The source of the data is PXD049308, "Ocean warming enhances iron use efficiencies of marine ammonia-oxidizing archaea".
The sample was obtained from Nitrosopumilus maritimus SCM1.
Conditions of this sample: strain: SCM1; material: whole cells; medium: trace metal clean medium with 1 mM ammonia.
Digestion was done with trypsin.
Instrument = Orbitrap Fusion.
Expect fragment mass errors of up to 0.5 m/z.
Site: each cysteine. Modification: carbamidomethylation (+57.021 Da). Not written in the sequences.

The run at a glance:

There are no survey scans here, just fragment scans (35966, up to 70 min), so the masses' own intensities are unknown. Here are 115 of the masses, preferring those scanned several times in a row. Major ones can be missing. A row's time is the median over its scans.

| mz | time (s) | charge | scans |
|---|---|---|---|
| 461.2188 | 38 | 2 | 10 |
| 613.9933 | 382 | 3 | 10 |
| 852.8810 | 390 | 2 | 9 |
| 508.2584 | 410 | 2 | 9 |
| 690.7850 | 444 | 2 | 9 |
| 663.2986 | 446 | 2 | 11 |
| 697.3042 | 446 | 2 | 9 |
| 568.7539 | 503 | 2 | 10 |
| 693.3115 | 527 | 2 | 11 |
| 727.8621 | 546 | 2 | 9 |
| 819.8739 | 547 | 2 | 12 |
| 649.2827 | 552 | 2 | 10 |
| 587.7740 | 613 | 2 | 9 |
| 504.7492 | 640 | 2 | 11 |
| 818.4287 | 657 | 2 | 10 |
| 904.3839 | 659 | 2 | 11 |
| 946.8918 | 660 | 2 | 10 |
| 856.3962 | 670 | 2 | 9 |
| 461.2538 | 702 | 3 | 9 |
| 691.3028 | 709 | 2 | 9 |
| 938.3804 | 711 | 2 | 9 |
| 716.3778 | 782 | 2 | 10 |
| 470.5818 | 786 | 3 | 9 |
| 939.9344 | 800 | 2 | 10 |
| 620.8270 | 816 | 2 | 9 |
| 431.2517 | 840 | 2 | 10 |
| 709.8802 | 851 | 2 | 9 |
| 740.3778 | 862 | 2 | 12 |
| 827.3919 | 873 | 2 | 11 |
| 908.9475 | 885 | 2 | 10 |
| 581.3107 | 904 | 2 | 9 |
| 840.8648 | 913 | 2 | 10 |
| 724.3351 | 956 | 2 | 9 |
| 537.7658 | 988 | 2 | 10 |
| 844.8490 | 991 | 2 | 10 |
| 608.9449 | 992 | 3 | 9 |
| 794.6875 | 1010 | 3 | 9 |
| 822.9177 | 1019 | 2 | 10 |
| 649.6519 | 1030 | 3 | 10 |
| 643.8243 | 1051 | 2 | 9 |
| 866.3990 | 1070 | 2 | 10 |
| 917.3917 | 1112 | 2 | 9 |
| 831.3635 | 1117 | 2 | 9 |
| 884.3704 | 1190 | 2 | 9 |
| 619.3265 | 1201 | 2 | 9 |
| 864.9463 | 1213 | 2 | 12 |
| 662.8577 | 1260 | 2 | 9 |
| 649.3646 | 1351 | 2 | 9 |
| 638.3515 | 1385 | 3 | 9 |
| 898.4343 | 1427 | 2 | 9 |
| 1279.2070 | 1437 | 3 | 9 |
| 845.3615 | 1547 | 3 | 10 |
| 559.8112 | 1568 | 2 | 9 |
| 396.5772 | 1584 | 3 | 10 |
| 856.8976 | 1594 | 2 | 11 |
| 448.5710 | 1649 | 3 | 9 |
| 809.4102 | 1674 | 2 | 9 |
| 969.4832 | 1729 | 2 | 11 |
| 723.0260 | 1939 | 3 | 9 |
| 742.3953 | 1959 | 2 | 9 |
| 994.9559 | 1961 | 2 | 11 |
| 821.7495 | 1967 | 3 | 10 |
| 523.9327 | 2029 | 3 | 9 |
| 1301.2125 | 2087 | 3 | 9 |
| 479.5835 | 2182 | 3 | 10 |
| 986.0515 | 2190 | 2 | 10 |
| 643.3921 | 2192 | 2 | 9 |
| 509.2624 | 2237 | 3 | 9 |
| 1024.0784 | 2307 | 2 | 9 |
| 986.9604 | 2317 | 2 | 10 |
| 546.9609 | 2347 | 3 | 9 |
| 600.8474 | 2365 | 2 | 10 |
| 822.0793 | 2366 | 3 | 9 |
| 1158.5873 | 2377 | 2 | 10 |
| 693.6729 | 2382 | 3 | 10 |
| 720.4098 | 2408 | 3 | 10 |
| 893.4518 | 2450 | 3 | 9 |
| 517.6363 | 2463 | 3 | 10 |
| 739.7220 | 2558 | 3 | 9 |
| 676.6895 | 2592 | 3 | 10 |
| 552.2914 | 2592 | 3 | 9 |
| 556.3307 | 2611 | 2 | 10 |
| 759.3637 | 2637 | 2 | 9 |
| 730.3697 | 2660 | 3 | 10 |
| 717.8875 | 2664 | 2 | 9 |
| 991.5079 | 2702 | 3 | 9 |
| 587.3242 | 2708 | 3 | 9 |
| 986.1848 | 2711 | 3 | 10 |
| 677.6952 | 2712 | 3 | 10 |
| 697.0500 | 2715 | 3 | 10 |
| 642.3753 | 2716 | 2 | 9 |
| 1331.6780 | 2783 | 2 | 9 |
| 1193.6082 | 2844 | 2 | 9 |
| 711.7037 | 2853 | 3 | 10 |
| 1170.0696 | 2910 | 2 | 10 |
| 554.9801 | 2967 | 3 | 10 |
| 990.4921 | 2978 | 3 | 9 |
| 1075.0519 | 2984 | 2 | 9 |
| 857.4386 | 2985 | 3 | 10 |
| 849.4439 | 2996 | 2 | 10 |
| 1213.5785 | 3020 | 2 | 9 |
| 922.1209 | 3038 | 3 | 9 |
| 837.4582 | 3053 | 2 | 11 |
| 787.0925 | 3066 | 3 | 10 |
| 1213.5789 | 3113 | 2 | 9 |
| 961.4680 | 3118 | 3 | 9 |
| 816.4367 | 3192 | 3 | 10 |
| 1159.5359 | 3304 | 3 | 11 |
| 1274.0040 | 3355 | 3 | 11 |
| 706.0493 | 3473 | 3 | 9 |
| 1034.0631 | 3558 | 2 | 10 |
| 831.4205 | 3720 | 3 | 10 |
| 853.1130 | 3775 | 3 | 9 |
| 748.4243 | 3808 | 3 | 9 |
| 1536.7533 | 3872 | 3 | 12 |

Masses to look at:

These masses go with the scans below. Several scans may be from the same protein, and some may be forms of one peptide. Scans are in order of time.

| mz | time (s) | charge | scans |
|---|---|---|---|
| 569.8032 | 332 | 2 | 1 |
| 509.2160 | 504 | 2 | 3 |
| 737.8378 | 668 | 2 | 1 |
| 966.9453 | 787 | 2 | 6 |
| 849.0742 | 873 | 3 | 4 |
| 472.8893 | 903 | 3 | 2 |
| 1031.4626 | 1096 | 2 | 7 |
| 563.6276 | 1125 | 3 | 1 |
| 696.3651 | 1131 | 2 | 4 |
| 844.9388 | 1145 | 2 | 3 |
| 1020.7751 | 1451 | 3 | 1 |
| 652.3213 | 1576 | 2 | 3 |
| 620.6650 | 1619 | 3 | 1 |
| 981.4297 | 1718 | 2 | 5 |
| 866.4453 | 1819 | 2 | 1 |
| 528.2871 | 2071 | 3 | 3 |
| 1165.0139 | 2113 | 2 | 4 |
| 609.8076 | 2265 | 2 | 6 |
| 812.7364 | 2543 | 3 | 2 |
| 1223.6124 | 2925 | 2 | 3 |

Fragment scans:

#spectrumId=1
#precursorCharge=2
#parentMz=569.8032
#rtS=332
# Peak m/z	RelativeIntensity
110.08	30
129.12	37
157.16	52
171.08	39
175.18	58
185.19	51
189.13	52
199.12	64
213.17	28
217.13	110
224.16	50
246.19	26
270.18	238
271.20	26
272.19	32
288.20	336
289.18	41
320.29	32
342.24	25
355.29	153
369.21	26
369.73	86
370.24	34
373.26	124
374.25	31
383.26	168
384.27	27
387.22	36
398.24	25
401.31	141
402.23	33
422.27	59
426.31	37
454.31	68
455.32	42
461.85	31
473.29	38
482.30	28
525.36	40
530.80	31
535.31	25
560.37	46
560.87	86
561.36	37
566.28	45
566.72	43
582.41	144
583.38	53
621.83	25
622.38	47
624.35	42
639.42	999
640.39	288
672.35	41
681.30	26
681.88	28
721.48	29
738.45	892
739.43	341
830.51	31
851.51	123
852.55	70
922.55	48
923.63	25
Suggested sequence: ESAIVGGAAHAR
Reliability: 0.99
From: Nicotinate-nucleotide pyrophosphorylase [carboxylating] (Nmar_1237, A9A1F4)
Assignments:
110.08 → imm. H
157.16 → y1-H2O
175.18 → y1
189.13 → a2
199.12 → b2-H2O
217.13 → b2
246.19 → y2
270.18 → b3-H2O
288.20 → b3
369.73 → y8 2+
373.26 → a4
383.26 → y3 or b4-H2O
401.31 → b4
402.23 → b4 isotope
426.31 → y9 2+
454.31 → y4
461.85 → y10 2+
482.30 → b5-H2O
525.36 → y5
560.87 → precursor-H2O 2+
582.41 → y6
583.38 → y6 isotope
622.38 → y7-NH3
639.42 → y7
640.39 → y7 isotope
721.48 → y8-NH3
738.45 → y8
739.43 → y8 isotope
851.51 → y9
852.55 → y9 isotope
922.55 → y10
923.63 → y10 isotope

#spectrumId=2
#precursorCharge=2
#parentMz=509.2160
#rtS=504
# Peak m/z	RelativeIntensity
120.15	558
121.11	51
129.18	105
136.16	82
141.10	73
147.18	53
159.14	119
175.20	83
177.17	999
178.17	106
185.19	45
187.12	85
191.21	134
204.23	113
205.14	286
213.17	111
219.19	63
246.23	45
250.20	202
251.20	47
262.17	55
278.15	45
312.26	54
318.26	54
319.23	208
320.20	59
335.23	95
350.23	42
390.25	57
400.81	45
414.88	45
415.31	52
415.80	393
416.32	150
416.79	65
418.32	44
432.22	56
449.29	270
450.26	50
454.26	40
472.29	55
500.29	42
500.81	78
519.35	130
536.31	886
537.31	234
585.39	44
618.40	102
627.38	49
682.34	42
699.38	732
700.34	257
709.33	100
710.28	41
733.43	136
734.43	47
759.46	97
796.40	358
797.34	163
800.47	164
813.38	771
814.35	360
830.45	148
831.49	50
Suggested sequence: GFNYSNCR
Reliability: 0.99
From: Uncharacterized protein (Nmar_0478, A9A188)
Assignments:
120.15 → imm. F
136.16 → imm. Y
175.20 → y1
177.17 → a2
187.12 → b2-H2O
205.14 → b2
318.26 → y2-NH3
319.23 → b3
335.23 → y2
350.23 → y5 2+
432.22 → y3-NH3
449.29 → y3
450.26 → y3 isotope
454.26 → a4
500.29 → precursor-H2O 2+
536.31 → y4
537.31 → y4 isotope
682.34 → y5-NH3
699.38 → y5
700.34 → y5 isotope
796.40 → y6-NH3
797.34 → y6-NH3 isotope
813.38 → y6
814.35 → y6 isotope

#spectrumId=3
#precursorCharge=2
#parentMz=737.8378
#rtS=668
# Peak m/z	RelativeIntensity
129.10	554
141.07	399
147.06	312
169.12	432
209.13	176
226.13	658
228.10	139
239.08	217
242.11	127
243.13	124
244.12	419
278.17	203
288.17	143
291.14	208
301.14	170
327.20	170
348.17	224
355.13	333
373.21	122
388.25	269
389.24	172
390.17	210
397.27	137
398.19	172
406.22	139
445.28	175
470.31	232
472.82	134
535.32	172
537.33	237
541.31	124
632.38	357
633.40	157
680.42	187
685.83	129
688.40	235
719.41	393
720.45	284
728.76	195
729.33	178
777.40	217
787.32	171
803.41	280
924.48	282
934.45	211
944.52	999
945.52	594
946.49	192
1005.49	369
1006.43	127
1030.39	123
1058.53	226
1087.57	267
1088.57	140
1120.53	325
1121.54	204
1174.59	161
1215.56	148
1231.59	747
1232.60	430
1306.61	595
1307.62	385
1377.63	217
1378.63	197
Suggested sequence: DKGSYFNQEQMK
Reliability: 0.99
From: Inositol-phosphate phosphatase (Nmar_0268, A9A336)
Assignments:
129.10 → y1-H2O
147.06 → y1
226.13 → b2-H2O
244.12 → b2
278.17 → y2
301.14 → b3
388.25 → b4
406.22 → y3
535.32 → y4
680.42 → y11 2+ or b6-H2O
728.76 → precursor-H2O 2+
777.40 → y6
924.48 → y7
1087.57 → y8
1088.57 → y8 isotope
1174.59 → y9
1231.59 → y10
1232.60 → y10 isotope

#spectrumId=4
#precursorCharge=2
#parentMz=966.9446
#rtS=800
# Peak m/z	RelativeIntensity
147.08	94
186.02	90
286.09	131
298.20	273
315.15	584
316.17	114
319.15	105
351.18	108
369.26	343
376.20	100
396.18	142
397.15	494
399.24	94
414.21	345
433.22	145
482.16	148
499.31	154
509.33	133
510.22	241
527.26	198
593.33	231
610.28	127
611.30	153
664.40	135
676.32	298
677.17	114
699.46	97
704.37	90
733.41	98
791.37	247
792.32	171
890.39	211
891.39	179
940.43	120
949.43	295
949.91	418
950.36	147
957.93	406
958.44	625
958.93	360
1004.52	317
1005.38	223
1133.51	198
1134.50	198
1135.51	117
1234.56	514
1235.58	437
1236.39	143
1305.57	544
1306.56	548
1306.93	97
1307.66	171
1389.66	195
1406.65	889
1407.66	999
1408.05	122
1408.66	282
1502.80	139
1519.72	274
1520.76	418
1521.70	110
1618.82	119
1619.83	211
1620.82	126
Suggested sequence: QGEVLTATENVDNENGDK
Reliability: 0.99
From: Uncharacterized protein (Nmar_0478, A9A188)
Assignments:
147.08 → y1
186.02 → b2
298.20 → b3-NH3
315.15 → b3
319.15 → y3
396.18 → b4-H2O
397.15 → b4-NH3
414.21 → b4
433.22 → y4
499.31 → a5
509.33 → b5-H2O
510.22 → b5-NH3
527.26 → b5
610.28 → b6-H2O
611.30 → b6-NH3
676.32 → y6
677.17 → y6 isotope
699.46 → b7
791.37 → y7
890.39 → y8
958.44 → precursor-H2O 2+
1004.52 → y9
1005.38 → y9 isotope
1133.51 → y10
1234.56 → y11
1235.58 → y11 isotope
1305.57 → y12
1306.56 → y12 isotope
1389.66 → y13-NH3
1406.65 → y13
1519.72 → y14
1618.82 → y15

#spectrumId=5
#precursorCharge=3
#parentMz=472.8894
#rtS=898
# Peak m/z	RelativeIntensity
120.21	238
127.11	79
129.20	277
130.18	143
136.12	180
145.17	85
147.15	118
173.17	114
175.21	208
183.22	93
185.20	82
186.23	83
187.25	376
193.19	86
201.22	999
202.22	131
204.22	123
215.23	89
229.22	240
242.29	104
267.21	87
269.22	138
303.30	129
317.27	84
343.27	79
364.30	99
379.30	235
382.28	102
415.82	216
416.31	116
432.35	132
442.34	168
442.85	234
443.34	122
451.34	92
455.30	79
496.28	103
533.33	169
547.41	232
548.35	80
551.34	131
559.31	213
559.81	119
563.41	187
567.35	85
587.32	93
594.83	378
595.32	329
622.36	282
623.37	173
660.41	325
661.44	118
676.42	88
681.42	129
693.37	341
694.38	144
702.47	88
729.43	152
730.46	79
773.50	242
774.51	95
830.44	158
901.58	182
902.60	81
Suggested sequence: DLAGTEHAAGDFGR
Reliability: 0.99
From: Inositol-phosphate phosphatase (Nmar_0268, A9A336)
Assignments:
120.21 → imm. F
175.21 → y1
201.22 → a2
229.22 → b2
379.30 → y3
415.82 → y8 2+
533.33 → y5-H2O
551.34 → y5
559.31 → y11 2+ or a6
587.32 → b6
594.83 → y12 2+
622.36 → y6
676.42 → y7-NH3
693.37 → y7
694.38 → y7 isotope
830.44 → y8

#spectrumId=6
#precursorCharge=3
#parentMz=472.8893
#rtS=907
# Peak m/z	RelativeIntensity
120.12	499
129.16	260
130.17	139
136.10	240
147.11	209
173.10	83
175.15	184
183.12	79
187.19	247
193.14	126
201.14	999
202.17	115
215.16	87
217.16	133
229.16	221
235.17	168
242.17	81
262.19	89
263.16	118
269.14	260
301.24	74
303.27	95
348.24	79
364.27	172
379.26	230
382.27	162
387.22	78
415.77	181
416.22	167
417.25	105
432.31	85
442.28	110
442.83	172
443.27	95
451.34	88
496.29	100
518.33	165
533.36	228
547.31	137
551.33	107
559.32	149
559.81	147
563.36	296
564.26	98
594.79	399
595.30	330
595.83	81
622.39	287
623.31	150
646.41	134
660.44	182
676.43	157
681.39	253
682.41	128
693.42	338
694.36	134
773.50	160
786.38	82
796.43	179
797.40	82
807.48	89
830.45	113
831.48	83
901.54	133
The same precursor as scan 5 and at about the same time. Recurring here: that scan's y1, y3, y5, y6, y7, y8, y8 2+ and y12 2+.
Suggested sequence: DLAGTEHAAGDFGR
Reliability: 0.99
From: Inositol-phosphate phosphatase (Nmar_0268, A9A336)
Assignments:
120.12 → imm. F
175.15 → y1
201.14 → a2
215.16 → y2-NH3
229.16 → b2
348.24 → y10-H2O 3+
379.26 → y3
415.77 → y8 2+
551.33 → y5
559.32 → y11 2+ or a6
594.79 → y12 2+
622.39 → y6
623.31 → y6 isotope
693.42 → y7
694.36 → y7 isotope
830.45 → y8

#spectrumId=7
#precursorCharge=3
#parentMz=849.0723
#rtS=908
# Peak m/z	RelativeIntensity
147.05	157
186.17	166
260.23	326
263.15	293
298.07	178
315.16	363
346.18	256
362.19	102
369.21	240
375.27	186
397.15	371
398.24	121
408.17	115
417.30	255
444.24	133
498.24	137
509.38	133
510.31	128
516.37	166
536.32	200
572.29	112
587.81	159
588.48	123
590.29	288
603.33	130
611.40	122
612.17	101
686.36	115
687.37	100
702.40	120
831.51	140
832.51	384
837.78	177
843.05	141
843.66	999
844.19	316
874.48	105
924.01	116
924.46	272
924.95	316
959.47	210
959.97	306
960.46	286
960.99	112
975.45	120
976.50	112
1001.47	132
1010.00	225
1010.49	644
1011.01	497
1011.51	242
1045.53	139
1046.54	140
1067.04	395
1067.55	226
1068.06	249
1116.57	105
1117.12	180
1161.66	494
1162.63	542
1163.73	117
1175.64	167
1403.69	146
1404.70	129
Relative to scan 4, the neutral mass is about 612.32 Da heavier. Shared peaks include that scan's b2, b3 and y1. Moved by the same mass: scan 4's y4 to 1045.53 (y10 here), y7 to 1403.69 (y13 here).
Suggested sequence: QGEVLTATENVDNENGDKDVAAQK
Reliability: 0.99
From: Uncharacterized protein (Nmar_0478, A9A188)
Assignments:
147.05 → y1
186.17 → b2
298.07 → b3-NH3
315.16 → b3
346.18 → y3
397.15 → b4-NH3
398.24 → b4-NH3 isotope
417.30 → y4
498.24 → y5-H2O
509.38 → b5-H2O
516.37 → y5
587.81 → y11 2+
611.40 → b6-NH3
686.36 → b13 2+
702.40 → y13 2+
874.48 → y8
924.01 → y17 2+
959.47 → y18 2+
1010.00 → y19 2+
1045.53 → y10
1403.69 → y13
1404.70 → y13 isotope

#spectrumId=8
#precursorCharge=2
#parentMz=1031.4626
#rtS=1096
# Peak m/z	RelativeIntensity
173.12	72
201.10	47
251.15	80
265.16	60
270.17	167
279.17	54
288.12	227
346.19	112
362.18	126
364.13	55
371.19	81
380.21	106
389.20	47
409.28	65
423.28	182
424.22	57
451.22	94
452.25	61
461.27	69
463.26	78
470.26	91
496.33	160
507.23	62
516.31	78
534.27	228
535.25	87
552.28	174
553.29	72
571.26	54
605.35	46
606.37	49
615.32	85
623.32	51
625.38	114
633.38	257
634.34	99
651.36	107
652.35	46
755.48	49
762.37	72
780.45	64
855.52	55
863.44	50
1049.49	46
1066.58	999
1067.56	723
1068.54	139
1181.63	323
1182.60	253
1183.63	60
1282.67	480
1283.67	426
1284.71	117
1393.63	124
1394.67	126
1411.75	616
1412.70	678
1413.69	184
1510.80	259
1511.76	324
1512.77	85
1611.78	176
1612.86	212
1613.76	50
Suggested sequence: ATDYTVETDPNTEESYVK
Reliability: 0.99
From: Uncharacterized protein (Nmar_0478, A9A188)
Assignments:
173.12 → b2
270.17 → b3-H2O
288.12 → b3
409.28 → y3
423.28 → a4
451.22 → b4
496.33 → y4
534.27 → b5-H2O
535.25 → b5-H2O isotope
552.28 → b5
553.29 → b5 isotope
623.32 → a6
625.38 → y5
633.38 → b6-H2O
634.34 → b6-H2O isotope
651.36 → b6
652.35 → b6 isotope
762.37 → b7-H2O
780.45 → b7
855.52 → y7
863.44 → b8-H2O
1049.49 → y9-NH3
1066.58 → y9
1067.56 → y9 isotope
1181.63 → y10
1182.60 → y10 isotope
1282.67 → y11
1283.67 → y11 isotope
1393.63 → y12-H2O
1394.67 → y12-NH3
1411.75 → y12
1412.70 → y12 isotope
1510.80 → y13
1611.78 → y14
1612.86 → y14 isotope

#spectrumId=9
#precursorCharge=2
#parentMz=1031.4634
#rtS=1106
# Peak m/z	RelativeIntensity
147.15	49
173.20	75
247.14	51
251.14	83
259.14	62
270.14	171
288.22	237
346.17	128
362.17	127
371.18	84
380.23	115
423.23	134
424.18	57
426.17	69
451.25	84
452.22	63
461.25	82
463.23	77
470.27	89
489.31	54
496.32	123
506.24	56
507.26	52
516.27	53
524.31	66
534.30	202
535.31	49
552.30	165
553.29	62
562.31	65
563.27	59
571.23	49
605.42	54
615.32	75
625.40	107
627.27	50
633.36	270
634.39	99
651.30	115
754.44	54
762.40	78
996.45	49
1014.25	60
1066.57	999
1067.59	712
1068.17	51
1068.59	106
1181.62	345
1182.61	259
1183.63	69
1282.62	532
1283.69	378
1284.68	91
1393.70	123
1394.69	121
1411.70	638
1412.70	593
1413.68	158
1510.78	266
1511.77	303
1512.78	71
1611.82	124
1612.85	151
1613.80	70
The same precursor as scan 8 and at about the same time. Shared peaks include that scan's y4, y5, y9, y10, y11, y12, y13 and y14.
Suggested sequence: ATDYTVETDPNTEESYVK
Reliability: 0.99
From: Uncharacterized protein (Nmar_0478, A9A188)
Assignments:
147.15 → y1
173.20 → b2
270.14 → b3-H2O
288.22 → b3
423.23 → a4
451.25 → b4
496.32 → y4
524.31 → a5
534.30 → b5-H2O
552.30 → b5
553.29 → b5 isotope
625.40 → y5
633.36 → b6-H2O
634.39 → b6-H2O isotope
651.30 → b6
754.44 → y6
762.40 → b7-H2O
996.45 → b9
1066.57 → y9
1067.59 → y9 isotope
1181.62 → y10
1182.61 → y10 isotope
1282.62 → y11
1283.69 → y11 isotope
1393.70 → y12-H2O
1411.70 → y12
1412.70 → y12 isotope
1510.78 → y13
1511.77 → y13 isotope
1611.82 → y14
1612.85 → y14 isotope

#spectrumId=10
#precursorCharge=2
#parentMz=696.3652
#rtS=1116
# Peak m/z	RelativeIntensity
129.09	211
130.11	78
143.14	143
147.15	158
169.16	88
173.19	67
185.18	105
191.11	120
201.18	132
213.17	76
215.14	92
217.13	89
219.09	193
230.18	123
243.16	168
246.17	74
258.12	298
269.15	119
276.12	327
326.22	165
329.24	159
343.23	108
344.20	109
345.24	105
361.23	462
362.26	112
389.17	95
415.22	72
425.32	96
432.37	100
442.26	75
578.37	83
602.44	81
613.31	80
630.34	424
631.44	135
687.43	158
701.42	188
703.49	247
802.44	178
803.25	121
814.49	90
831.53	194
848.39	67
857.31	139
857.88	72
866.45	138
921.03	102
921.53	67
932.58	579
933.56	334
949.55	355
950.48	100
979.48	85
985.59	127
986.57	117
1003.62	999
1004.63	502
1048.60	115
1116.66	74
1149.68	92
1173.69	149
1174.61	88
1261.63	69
Suggested sequence: MSGIATQTNELVK
Reliability: 0.99
From: Nicotinate-nucleotide pyrophosphorylase [carboxylating] (Nmar_1237, A9A1F4)
Assignments:
129.09 → y1-H2O
147.15 → y1
191.11 → a2
201.18 → b2-H2O
219.09 → b2
246.17 → y2
258.12 → b3-H2O
276.12 → b3
361.23 → a4
389.17 → b4
432.37 → a5
442.26 → b5-H2O
602.44 → y5
687.43 → precursor-H2O 2+
703.49 → y6
814.49 → y7-NH3
831.53 → y7
932.58 → y8
933.56 → y8 isotope
985.59 → y9-H2O
1003.62 → y9
1004.63 → y9 isotope
1116.66 → y10
1173.69 → y11
1174.61 → y11 isotope

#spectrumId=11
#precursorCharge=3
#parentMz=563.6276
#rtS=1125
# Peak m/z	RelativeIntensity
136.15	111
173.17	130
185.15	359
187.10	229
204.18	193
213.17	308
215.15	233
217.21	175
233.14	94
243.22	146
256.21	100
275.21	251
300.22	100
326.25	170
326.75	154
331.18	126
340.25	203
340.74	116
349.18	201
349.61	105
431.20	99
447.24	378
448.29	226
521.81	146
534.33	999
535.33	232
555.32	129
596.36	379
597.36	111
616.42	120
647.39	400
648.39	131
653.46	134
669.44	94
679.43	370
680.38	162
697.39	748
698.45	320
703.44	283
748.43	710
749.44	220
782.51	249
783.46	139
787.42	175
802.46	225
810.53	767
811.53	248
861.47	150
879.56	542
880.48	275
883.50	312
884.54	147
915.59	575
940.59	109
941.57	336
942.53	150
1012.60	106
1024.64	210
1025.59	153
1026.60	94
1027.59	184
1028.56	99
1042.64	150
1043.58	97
Suggested sequence: VRPNETIMTISGDAGK
Reliability: 0.99
From: Nicotinate-nucleotide pyrophosphorylase [carboxylating] (Nmar_1237, A9A1F4)
Assignments:
187.10 → y2-NH3
204.18 → y2
256.21 → b2
275.21 → y3
349.18 → b6 2+
447.24 → y5
521.81 → b9 2+
534.33 → y6
535.33 → y6 isotope
596.36 → b5
597.36 → b5 isotope
647.39 → y7
648.39 → y7 isotope
679.43 → b6-H2O
697.39 → b6
698.45 → b6 isotope
748.43 → y8
749.44 → y8 isotope
782.51 → a7
810.53 → b7
811.53 → b7 isotope
861.47 → y9-H2O
879.56 → y9
880.48 → y9 isotope
941.57 → b8
942.53 → b8 isotope
1042.64 → b9
1043.58 → b9 isotope

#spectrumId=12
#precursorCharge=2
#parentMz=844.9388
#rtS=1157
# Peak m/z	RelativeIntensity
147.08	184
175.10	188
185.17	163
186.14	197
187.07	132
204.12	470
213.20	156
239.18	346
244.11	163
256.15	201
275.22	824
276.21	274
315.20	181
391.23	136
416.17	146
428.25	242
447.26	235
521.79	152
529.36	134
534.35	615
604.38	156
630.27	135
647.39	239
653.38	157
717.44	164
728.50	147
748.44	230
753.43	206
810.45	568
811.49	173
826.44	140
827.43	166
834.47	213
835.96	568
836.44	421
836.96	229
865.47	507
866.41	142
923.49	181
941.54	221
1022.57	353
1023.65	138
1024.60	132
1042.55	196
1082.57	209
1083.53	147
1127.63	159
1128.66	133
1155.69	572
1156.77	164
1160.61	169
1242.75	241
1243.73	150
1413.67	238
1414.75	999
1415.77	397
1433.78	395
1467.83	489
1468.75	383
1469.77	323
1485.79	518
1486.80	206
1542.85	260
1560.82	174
Same neutral mass as scan 11, in a different charge state. The peaks in common include that scan's b9, b9 2+, y2, y3, y5, y6, y7 and y8.
Suggested sequence: VRPNETIMTISGDAGK
Reliability: 0.99
From: Nicotinate-nucleotide pyrophosphorylase [carboxylating] (Nmar_1237, A9A1F4)
Assignments:
147.08 → y1
186.14 → y2-H2O
204.12 → y2
239.18 → b2-NH3
256.15 → b2
275.22 → y3
447.26 → y5
521.79 → b9 2+
534.35 → y6
630.27 → y7-NH3
647.39 → y7
717.44 → y14 2+
748.44 → y8
810.45 → b7
811.49 → b7 isotope
835.96 → precursor-H2O 2+
923.49 → b8-H2O
941.54 → b8
1042.55 → b9
1127.63 → a10
1155.69 → b10
1156.77 → b10 isotope
1242.75 → b11
1243.73 → b11 isotope
1414.75 → b13
1415.77 → b13 isotope
1433.78 → y14
1467.83 → b14-H2O
1468.75 → b14-H2O isotope
1485.79 → b14
1486.80 → b14 isotope
1542.85 → b15

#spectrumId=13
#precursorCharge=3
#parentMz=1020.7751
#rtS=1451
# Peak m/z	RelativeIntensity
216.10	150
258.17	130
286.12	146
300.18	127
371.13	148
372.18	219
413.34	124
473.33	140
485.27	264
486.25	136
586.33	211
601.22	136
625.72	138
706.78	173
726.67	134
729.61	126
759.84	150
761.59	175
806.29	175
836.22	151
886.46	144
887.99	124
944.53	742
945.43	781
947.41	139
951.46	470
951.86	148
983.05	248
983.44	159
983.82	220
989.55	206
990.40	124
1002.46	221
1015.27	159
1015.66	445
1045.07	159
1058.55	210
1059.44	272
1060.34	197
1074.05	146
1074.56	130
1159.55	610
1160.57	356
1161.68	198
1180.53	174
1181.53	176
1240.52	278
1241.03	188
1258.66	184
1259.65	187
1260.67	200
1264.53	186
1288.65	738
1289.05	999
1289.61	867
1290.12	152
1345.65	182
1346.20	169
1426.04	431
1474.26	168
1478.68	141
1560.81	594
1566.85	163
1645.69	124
Suggested sequence: unassigned

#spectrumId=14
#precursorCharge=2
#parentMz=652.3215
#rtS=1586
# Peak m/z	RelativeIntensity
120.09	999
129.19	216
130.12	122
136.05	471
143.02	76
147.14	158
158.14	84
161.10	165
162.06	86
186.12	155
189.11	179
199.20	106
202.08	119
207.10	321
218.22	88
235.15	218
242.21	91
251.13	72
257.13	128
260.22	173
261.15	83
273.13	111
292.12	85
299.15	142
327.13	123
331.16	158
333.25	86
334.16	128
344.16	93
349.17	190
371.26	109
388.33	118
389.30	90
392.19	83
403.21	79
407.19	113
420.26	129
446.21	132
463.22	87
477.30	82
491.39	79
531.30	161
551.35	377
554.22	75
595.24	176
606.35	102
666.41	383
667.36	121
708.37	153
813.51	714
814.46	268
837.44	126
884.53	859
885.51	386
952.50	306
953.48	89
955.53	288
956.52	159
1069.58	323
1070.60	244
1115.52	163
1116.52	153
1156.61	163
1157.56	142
Suggested sequence: FSNAAFDYQLK
Reliability: 0.99
From: Uncharacterized protein (Nmar_0478, A9A188)
Assignments:
129.19 → y1-H2O
136.05 → imm. Y
147.14 → y1
207.10 → a2
235.15 → b2
242.21 → y2-H2O
260.22 → y2
331.16 → b3-H2O
349.17 → b3
371.26 → y3-NH3
388.33 → y3
392.19 → a4
403.21 → b4-NH3
420.26 → b4
491.39 → b5
551.35 → y4
666.41 → y5
667.36 → y5 isotope
813.51 → y6
814.46 → y6 isotope
884.53 → y7
885.51 → y7 isotope
955.53 → y8
956.52 → y8 isotope
1069.58 → y9
1070.60 → y9 isotope
1156.61 → y10

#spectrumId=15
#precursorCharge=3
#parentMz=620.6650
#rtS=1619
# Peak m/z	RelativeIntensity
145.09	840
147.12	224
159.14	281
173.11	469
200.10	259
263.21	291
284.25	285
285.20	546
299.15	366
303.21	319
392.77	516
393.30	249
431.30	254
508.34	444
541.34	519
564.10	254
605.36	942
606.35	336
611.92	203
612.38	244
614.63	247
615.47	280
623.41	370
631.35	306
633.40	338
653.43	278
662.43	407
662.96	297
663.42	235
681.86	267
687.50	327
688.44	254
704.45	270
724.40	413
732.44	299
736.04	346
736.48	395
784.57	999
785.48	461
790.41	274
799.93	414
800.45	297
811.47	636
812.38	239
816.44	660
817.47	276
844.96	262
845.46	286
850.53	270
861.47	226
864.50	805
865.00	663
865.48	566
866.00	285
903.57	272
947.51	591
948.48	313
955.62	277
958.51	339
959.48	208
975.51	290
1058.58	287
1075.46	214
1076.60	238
Suggested sequence: KFEVEVENTPDAVLAAK
Reliability: 0.99
From: Nicotinate-nucleotide pyrophosphorylase [carboxylating] (Nmar_1237, A9A1F4)
Assignments:
147.12 → y1
200.10 → y2-H2O
392.77 → y8 2+
431.30 → b7 2+
633.40 → b5
687.50 → y7
704.45 → a6
732.44 → b6
784.57 → y8
785.48 → y8 isotope
861.47 → b7
975.51 → b8
1058.58 → b9-H2O
1076.60 → b9

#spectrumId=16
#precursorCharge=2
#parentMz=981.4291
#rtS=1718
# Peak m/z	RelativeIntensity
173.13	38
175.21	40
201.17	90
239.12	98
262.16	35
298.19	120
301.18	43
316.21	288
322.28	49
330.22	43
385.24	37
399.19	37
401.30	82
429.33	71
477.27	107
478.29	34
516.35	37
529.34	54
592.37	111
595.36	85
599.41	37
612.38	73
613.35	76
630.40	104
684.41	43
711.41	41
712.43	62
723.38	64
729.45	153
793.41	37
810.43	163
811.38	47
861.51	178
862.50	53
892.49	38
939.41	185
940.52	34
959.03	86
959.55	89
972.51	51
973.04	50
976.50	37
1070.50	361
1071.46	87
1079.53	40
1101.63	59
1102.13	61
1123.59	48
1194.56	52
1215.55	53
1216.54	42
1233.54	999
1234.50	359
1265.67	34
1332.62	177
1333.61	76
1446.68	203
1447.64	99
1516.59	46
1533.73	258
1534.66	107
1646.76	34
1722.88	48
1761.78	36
Suggested sequence: VTDLSNVYMESMDNTDK
Reliability: 0.99
From: Uncharacterized protein (Nmar_0478, A9A188)
Assignments:
173.13 → a2
201.17 → b2
262.16 → y2
298.19 → b3-H2O
316.21 → b3
401.30 → a4
429.33 → b4
477.27 → y4
478.29 → y4 isotope
516.35 → b5
592.37 → y5
612.38 → b6-H2O
613.35 → b6-NH3
630.40 → b6
711.41 → b7-H2O
712.43 → b7-NH3
723.38 → y6
729.45 → b7
793.41 → y7-NH3
810.43 → y7
811.38 → y7 isotope
892.49 → b8
939.41 → y8
940.52 → y8 isotope
972.51 → precursor-H2O 2+
1070.50 → y9
1071.46 → y9 isotope
1215.55 → y10-H2O
1233.54 → y10
1234.50 → y10 isotope
1332.62 → y11
1333.61 → y11 isotope
1446.68 → y12
1447.64 → y12 isotope
1516.59 → y13-NH3
1533.73 → y13
1534.66 → y13 isotope
1646.76 → y14
1761.78 → y15

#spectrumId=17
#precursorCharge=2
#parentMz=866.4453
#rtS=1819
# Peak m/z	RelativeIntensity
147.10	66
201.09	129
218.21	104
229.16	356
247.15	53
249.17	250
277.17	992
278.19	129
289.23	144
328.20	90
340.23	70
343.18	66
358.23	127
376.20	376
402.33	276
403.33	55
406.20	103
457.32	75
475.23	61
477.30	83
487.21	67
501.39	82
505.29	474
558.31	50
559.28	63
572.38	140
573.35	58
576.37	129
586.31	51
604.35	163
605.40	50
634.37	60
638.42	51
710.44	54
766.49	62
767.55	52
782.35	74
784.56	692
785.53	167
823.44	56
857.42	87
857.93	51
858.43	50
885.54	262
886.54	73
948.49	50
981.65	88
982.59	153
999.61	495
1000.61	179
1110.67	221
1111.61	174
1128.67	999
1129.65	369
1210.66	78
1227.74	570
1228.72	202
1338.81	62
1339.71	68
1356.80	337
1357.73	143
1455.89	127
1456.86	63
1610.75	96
Against scan 15, this peptide measures about 128.10 Da lighter. Recurring here: that scan's y1 and y8. Shifted by that mass: scan 15's b5 to 505.29 (b4 here), b6 to 604.35 (b5 here), b9 to 948.49 (b8 here).
Suggested sequence: FEVEVENTPDAVLAAK
Reliability: 0.99
From: Nicotinate-nucleotide pyrophosphorylase [carboxylating] (Nmar_1237, A9A1F4)
Assignments:
147.10 → y1
201.09 → y2-NH3
218.21 → y2
249.17 → a2
277.17 → b2
289.23 → y3
358.23 → b3-H2O
376.20 → b3
402.33 → y4
403.33 → y4 isotope
477.30 → a4
487.21 → b4-H2O
501.39 → y5
505.29 → b4
572.38 → y6
573.35 → y6 isotope
576.37 → a5
586.31 → b5-H2O
604.35 → b5
605.40 → b5 isotope
766.49 → y8-H2O
784.56 → y8
785.53 → y8 isotope
857.42 → precursor-H2O 2+
885.54 → y9
886.54 → y9 isotope
948.49 → b8
981.65 → y10-H2O
982.59 → y10-NH3
999.61 → y10
1000.61 → y10 isotope
1110.67 → y11-H2O
1128.67 → y11
1129.65 → y11 isotope
1210.66 → y12-NH3
1227.74 → y12
1228.72 → y12 isotope
1338.81 → y13-H2O
1339.71 → y13-NH3
1356.80 → y13
1357.73 → y13 isotope
1455.89 → y14
1456.86 → y14 isotope

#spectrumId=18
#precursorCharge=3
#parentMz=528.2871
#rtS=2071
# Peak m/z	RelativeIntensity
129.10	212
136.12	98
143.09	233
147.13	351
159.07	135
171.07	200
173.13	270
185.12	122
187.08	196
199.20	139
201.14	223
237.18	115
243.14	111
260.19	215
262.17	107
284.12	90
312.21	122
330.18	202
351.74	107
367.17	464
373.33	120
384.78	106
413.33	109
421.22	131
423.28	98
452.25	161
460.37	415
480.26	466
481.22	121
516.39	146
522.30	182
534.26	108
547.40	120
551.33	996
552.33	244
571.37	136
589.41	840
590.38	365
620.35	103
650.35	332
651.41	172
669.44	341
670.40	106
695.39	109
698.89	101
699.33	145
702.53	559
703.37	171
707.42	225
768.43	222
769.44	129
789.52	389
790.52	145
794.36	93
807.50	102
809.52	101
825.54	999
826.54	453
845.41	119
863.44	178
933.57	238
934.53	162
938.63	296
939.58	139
Suggested sequence: DNHIAVGSSLESLIK
Reliability: 0.99
From: Nicotinate-nucleotide pyrophosphorylase [carboxylating] (Nmar_1237, A9A1F4)
Assignments:
129.10 → y1-H2O
147.13 → y1
260.19 → y2
351.74 → y6 2+
367.17 → b3
373.33 → y3
452.25 → a4 or y13 3+
460.37 → y4
480.26 → b4
481.22 → b4 isotope
534.26 → b5-NH3
551.33 → b5
571.37 → y5-H2O
589.41 → y5
590.38 → y5 isotope
650.35 → b6
651.41 → b6 isotope
702.53 → y6
703.37 → y6 isotope
707.42 → b7
789.52 → y7
790.52 → y7 isotope
794.36 → b8
863.44 → b9-H2O
933.57 → y9
934.53 → y9 isotope

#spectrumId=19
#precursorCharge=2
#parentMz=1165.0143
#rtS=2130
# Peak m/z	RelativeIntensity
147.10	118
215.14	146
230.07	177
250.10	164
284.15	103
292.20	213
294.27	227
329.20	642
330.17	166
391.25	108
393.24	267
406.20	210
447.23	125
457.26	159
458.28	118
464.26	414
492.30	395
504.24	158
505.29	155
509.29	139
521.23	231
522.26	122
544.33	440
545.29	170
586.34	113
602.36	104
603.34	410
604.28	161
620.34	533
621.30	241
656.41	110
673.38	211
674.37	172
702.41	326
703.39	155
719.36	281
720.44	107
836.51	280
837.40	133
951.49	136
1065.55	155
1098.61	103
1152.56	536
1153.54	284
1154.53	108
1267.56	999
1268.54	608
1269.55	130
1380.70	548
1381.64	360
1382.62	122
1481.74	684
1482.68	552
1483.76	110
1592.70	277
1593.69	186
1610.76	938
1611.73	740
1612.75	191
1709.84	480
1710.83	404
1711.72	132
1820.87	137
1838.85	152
Suggested sequence: VDNYQVETLDSNDYESYFK
Reliability: 0.99
From: Uncharacterized protein (Nmar_0478, A9A188)
Assignments:
147.10 → y1
215.14 → b2
294.27 → y2
329.20 → b3
457.26 → y3
464.26 → a4
492.30 → b4
544.33 → y4
545.29 → y4 isotope
602.36 → b5-H2O
603.34 → b5-NH3
604.28 → b5-NH3 isotope
620.34 → b5
621.30 → b5 isotope
656.41 → y5-NH3
673.38 → y5
702.41 → b6-NH3
703.39 → b6-NH3 isotope
719.36 → b6
720.44 → b6 isotope
836.51 → y6
837.40 → y6 isotope
951.49 → y7
1065.55 → y8
1152.56 → y9
1153.54 → y9 isotope
1267.56 → y10
1268.54 → y10 isotope
1380.70 → y11
1381.64 → y11 isotope
1481.74 → y12
1482.68 → y12 isotope
1592.70 → y13-H2O
1610.76 → y13
1611.73 → y13 isotope
1709.84 → y14
1710.83 → y14 isotope
1820.87 → y15-NH3

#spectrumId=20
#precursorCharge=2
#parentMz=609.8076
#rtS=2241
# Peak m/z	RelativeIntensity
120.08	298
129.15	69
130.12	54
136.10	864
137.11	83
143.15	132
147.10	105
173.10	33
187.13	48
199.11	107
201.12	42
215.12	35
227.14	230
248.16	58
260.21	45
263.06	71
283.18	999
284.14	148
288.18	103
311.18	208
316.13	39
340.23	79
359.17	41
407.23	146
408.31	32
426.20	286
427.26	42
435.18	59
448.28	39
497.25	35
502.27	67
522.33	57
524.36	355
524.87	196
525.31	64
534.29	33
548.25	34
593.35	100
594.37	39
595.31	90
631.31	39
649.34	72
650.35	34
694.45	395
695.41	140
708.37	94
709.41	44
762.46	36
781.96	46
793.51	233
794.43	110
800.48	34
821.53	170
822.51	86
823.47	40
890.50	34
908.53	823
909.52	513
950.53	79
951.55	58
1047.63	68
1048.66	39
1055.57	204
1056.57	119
Suggested sequence: YFDVTADFIK
Reliability: 0.99
From: Uncharacterized protein (Nmar_0478, A9A188)
Assignments:
120.08 → imm. F
129.15 → y1-H2O
147.10 → y1
260.21 → y2
283.18 → a2
288.18 → y5-H2O 2+
311.18 → b2
407.23 → y3
426.20 → b3
427.26 → b3 isotope
497.25 → a4
522.33 → y4
593.35 → y5
594.37 → y5 isotope
694.45 → y6
695.41 → y6 isotope
793.51 → y7
794.43 → y7 isotope
890.50 → y8-H2O
908.53 → y8
909.52 → y8 isotope
1055.57 → y9
1056.57 → y9 isotope

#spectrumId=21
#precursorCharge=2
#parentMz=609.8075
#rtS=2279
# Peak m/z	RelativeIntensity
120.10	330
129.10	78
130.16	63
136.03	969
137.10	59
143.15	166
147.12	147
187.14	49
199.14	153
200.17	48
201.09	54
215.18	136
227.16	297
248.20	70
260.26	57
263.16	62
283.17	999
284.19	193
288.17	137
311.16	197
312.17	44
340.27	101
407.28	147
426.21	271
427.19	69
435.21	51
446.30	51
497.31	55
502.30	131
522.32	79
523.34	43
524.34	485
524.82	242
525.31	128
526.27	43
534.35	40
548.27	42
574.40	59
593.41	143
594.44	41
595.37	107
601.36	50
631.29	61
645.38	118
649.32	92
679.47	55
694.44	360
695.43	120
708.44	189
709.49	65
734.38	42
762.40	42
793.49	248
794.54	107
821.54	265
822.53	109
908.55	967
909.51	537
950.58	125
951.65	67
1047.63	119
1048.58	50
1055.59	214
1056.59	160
Same precursor as scan 20. The peaks in common include scan 20's y2, y3, y4, y5, y6, y7, y8 and y9.
Suggested sequence: YFDVTADFIK
Reliability: 0.99
From: Uncharacterized protein (Nmar_0478, A9A188)
Assignments:
120.10 → imm. F
129.10 → y1-H2O
147.12 → y1
260.26 → y2
283.17 → a2
288.17 → y5-H2O 2+
311.16 → b2
407.28 → y3
426.21 → b3
427.19 → b3 isotope
497.31 → a4
522.32 → y4
525.31 → b4
526.27 → b4 isotope
593.41 → y5
594.44 → y5 isotope
679.47 → b6-H2O
694.44 → y6
695.43 → y6 isotope
793.49 → y7
794.54 → y7 isotope
908.55 → y8
909.51 → y8 isotope
1055.59 → y9
1056.59 → y9 isotope

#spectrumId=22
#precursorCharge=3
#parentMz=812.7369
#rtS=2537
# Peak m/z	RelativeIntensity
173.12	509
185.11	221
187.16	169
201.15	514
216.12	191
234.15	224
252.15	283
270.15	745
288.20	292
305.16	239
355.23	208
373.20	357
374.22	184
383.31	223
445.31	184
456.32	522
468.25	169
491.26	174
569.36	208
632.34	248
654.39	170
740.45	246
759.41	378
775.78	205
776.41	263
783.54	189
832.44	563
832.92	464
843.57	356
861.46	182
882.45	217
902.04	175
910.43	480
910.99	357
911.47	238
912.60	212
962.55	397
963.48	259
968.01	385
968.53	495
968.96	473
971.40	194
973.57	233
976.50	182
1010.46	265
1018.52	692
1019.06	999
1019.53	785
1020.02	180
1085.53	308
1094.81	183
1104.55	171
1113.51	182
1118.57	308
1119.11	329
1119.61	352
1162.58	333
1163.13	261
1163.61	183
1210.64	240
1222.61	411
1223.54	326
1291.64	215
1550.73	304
Suggested sequence: LSSITDGVITNLHNGEMYWASK
Reliability: 0.99
From: Inositol-phosphate phosphatase (Nmar_0268, A9A336)
Assignments:
173.12 → a2
201.15 → b2
216.12 → y2-H2O
234.15 → y2
270.15 → b3-H2O
288.20 → b3
305.16 → y3
383.31 → b4-H2O
491.26 → y4
654.39 → y5
775.78 → y13 2+
832.44 → y14 2+
910.43 → y16 2+
968.01 → y17 2+
971.40 → y8
973.57 → b18 2+
1018.52 → y18 2+
1085.53 → y9
1118.57 → y20 2+
1222.61 → y10
1223.54 → y10 isotope
1550.73 → y13

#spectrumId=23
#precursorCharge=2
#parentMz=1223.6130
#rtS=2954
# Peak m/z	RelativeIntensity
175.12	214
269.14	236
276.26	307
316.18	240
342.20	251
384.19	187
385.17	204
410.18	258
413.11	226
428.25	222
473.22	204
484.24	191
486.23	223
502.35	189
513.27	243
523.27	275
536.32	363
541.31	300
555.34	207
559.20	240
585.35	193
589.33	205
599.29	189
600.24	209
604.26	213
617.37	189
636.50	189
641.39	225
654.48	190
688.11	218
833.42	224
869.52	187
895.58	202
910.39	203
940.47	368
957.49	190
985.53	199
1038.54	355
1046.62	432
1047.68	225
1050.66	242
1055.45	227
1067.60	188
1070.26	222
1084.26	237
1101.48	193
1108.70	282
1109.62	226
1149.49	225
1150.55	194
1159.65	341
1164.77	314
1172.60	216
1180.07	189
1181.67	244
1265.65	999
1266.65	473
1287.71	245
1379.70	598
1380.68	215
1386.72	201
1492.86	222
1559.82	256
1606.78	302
Suggested sequence: EAGGLLLDANLNPLDADLSYDTR
Reliability: 0.99
From: Inositol-phosphate phosphatase (Nmar_0268, A9A336)
Assignments:
175.12 → y1
276.26 → y2
410.18 → b5-H2O
428.25 → b5
513.27 → a6
523.27 → b6-H2O
536.32 → y4-H2O
541.31 → b6
636.50 → b7-H2O
641.39 → y5
654.48 → b7
869.52 → y7
940.47 → y8
1050.66 → b11-NH3
1055.45 → y9
1067.60 → b11
1181.67 → b12
1265.65 → y11
1266.65 → y11 isotope
1379.70 → y12
1380.68 → y12 isotope
1492.86 → y13
1559.82 → b16-H2O
1606.78 → y14

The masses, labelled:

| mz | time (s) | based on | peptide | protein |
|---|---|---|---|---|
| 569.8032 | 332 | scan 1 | ESAIVGGAAHAR | Nicotinate-nucleotide pyrophosphorylase [carboxylating] (A9A1F4) |
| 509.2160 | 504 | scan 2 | GFNYSNCR | Uncharacterized protein (A9A188) |
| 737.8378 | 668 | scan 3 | DKGSYFNQEQMK | Inositol-phosphate phosphatase (A9A336) |
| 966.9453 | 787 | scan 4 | QGEVLTATENVDNENGDK | Uncharacterized protein (A9A188) |
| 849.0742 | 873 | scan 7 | QGEVLTATENVDNENGDKDVAAQK | Uncharacterized protein (A9A188) |
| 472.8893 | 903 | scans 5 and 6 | DLAGTEHAAGDFGR | Inositol-phosphate phosphatase (A9A336) |
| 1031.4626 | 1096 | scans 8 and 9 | ATDYTVETDPNTEESYVK | Uncharacterized protein (A9A188) |
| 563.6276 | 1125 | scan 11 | VRPNETIMTISGDAGK | Nicotinate-nucleotide pyrophosphorylase [carboxylating] (A9A1F4) |
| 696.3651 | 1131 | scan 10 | MSGIATQTNELVK | Nicotinate-nucleotide pyrophosphorylase [carboxylating] (A9A1F4) |
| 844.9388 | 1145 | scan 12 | VRPNETIMTISGDAGK | Nicotinate-nucleotide pyrophosphorylase [carboxylating] (A9A1F4) |
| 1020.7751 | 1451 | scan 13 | unassigned | - |
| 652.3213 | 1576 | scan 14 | FSNAAFDYQLK | Uncharacterized protein (A9A188) |
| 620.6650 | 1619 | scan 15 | KFEVEVENTPDAVLAAK | Nicotinate-nucleotide pyrophosphorylase [carboxylating] (A9A1F4) |
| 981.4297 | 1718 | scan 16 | VTDLSNVYMESMDNTDK | Uncharacterized protein (A9A188) |
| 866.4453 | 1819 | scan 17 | FEVEVENTPDAVLAAK | Nicotinate-nucleotide pyrophosphorylase [carboxylating] (A9A1F4) |
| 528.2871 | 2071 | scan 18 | DNHIAVGSSLESLIK | Nicotinate-nucleotide pyrophosphorylase [carboxylating] (A9A1F4) |
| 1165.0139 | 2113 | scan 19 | VDNYQVETLDSNDYESYFK | Uncharacterized protein (A9A188) |
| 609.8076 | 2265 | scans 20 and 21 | YFDVTADFIK | Uncharacterized protein (A9A188) |
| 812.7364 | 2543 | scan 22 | LSSITDGVITNLHNGEMYWASK | Inositol-phosphate phosphatase (A9A336) |
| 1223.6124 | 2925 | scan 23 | EAGGLLLDANLNPLDADLSYDTR | Inositol-phosphate phosphatase (A9A336) |

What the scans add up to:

- Scans 1, 10, 11, 12, 15, 17 and 18: 6 peptides of Nicotinate-nucleotide pyrophosphorylase [carboxylating] (Nmar_1237, A9A1F4). These scans cover residues 41-52, 72-87, 102-114, 160-174 and 182-198 of its 272 residues.
- Scans 2, 4, 7, 8, 9, 14, 16, 19, 20 and 21: 8 peptides of Uncharacterized protein (Nmar_0478, A9A188). These scans cover residues 100-120, 135-153, 343-359, 383-406 and 465-490 of its 543 residues.
- Scans 3, 5, 6, 22 and 23: 4 peptides of Inositol-phosphate phosphatase (Nmar_0268, A9A336). These scans cover residues 20-33, 112-145 and 223-245 of its 266 residues.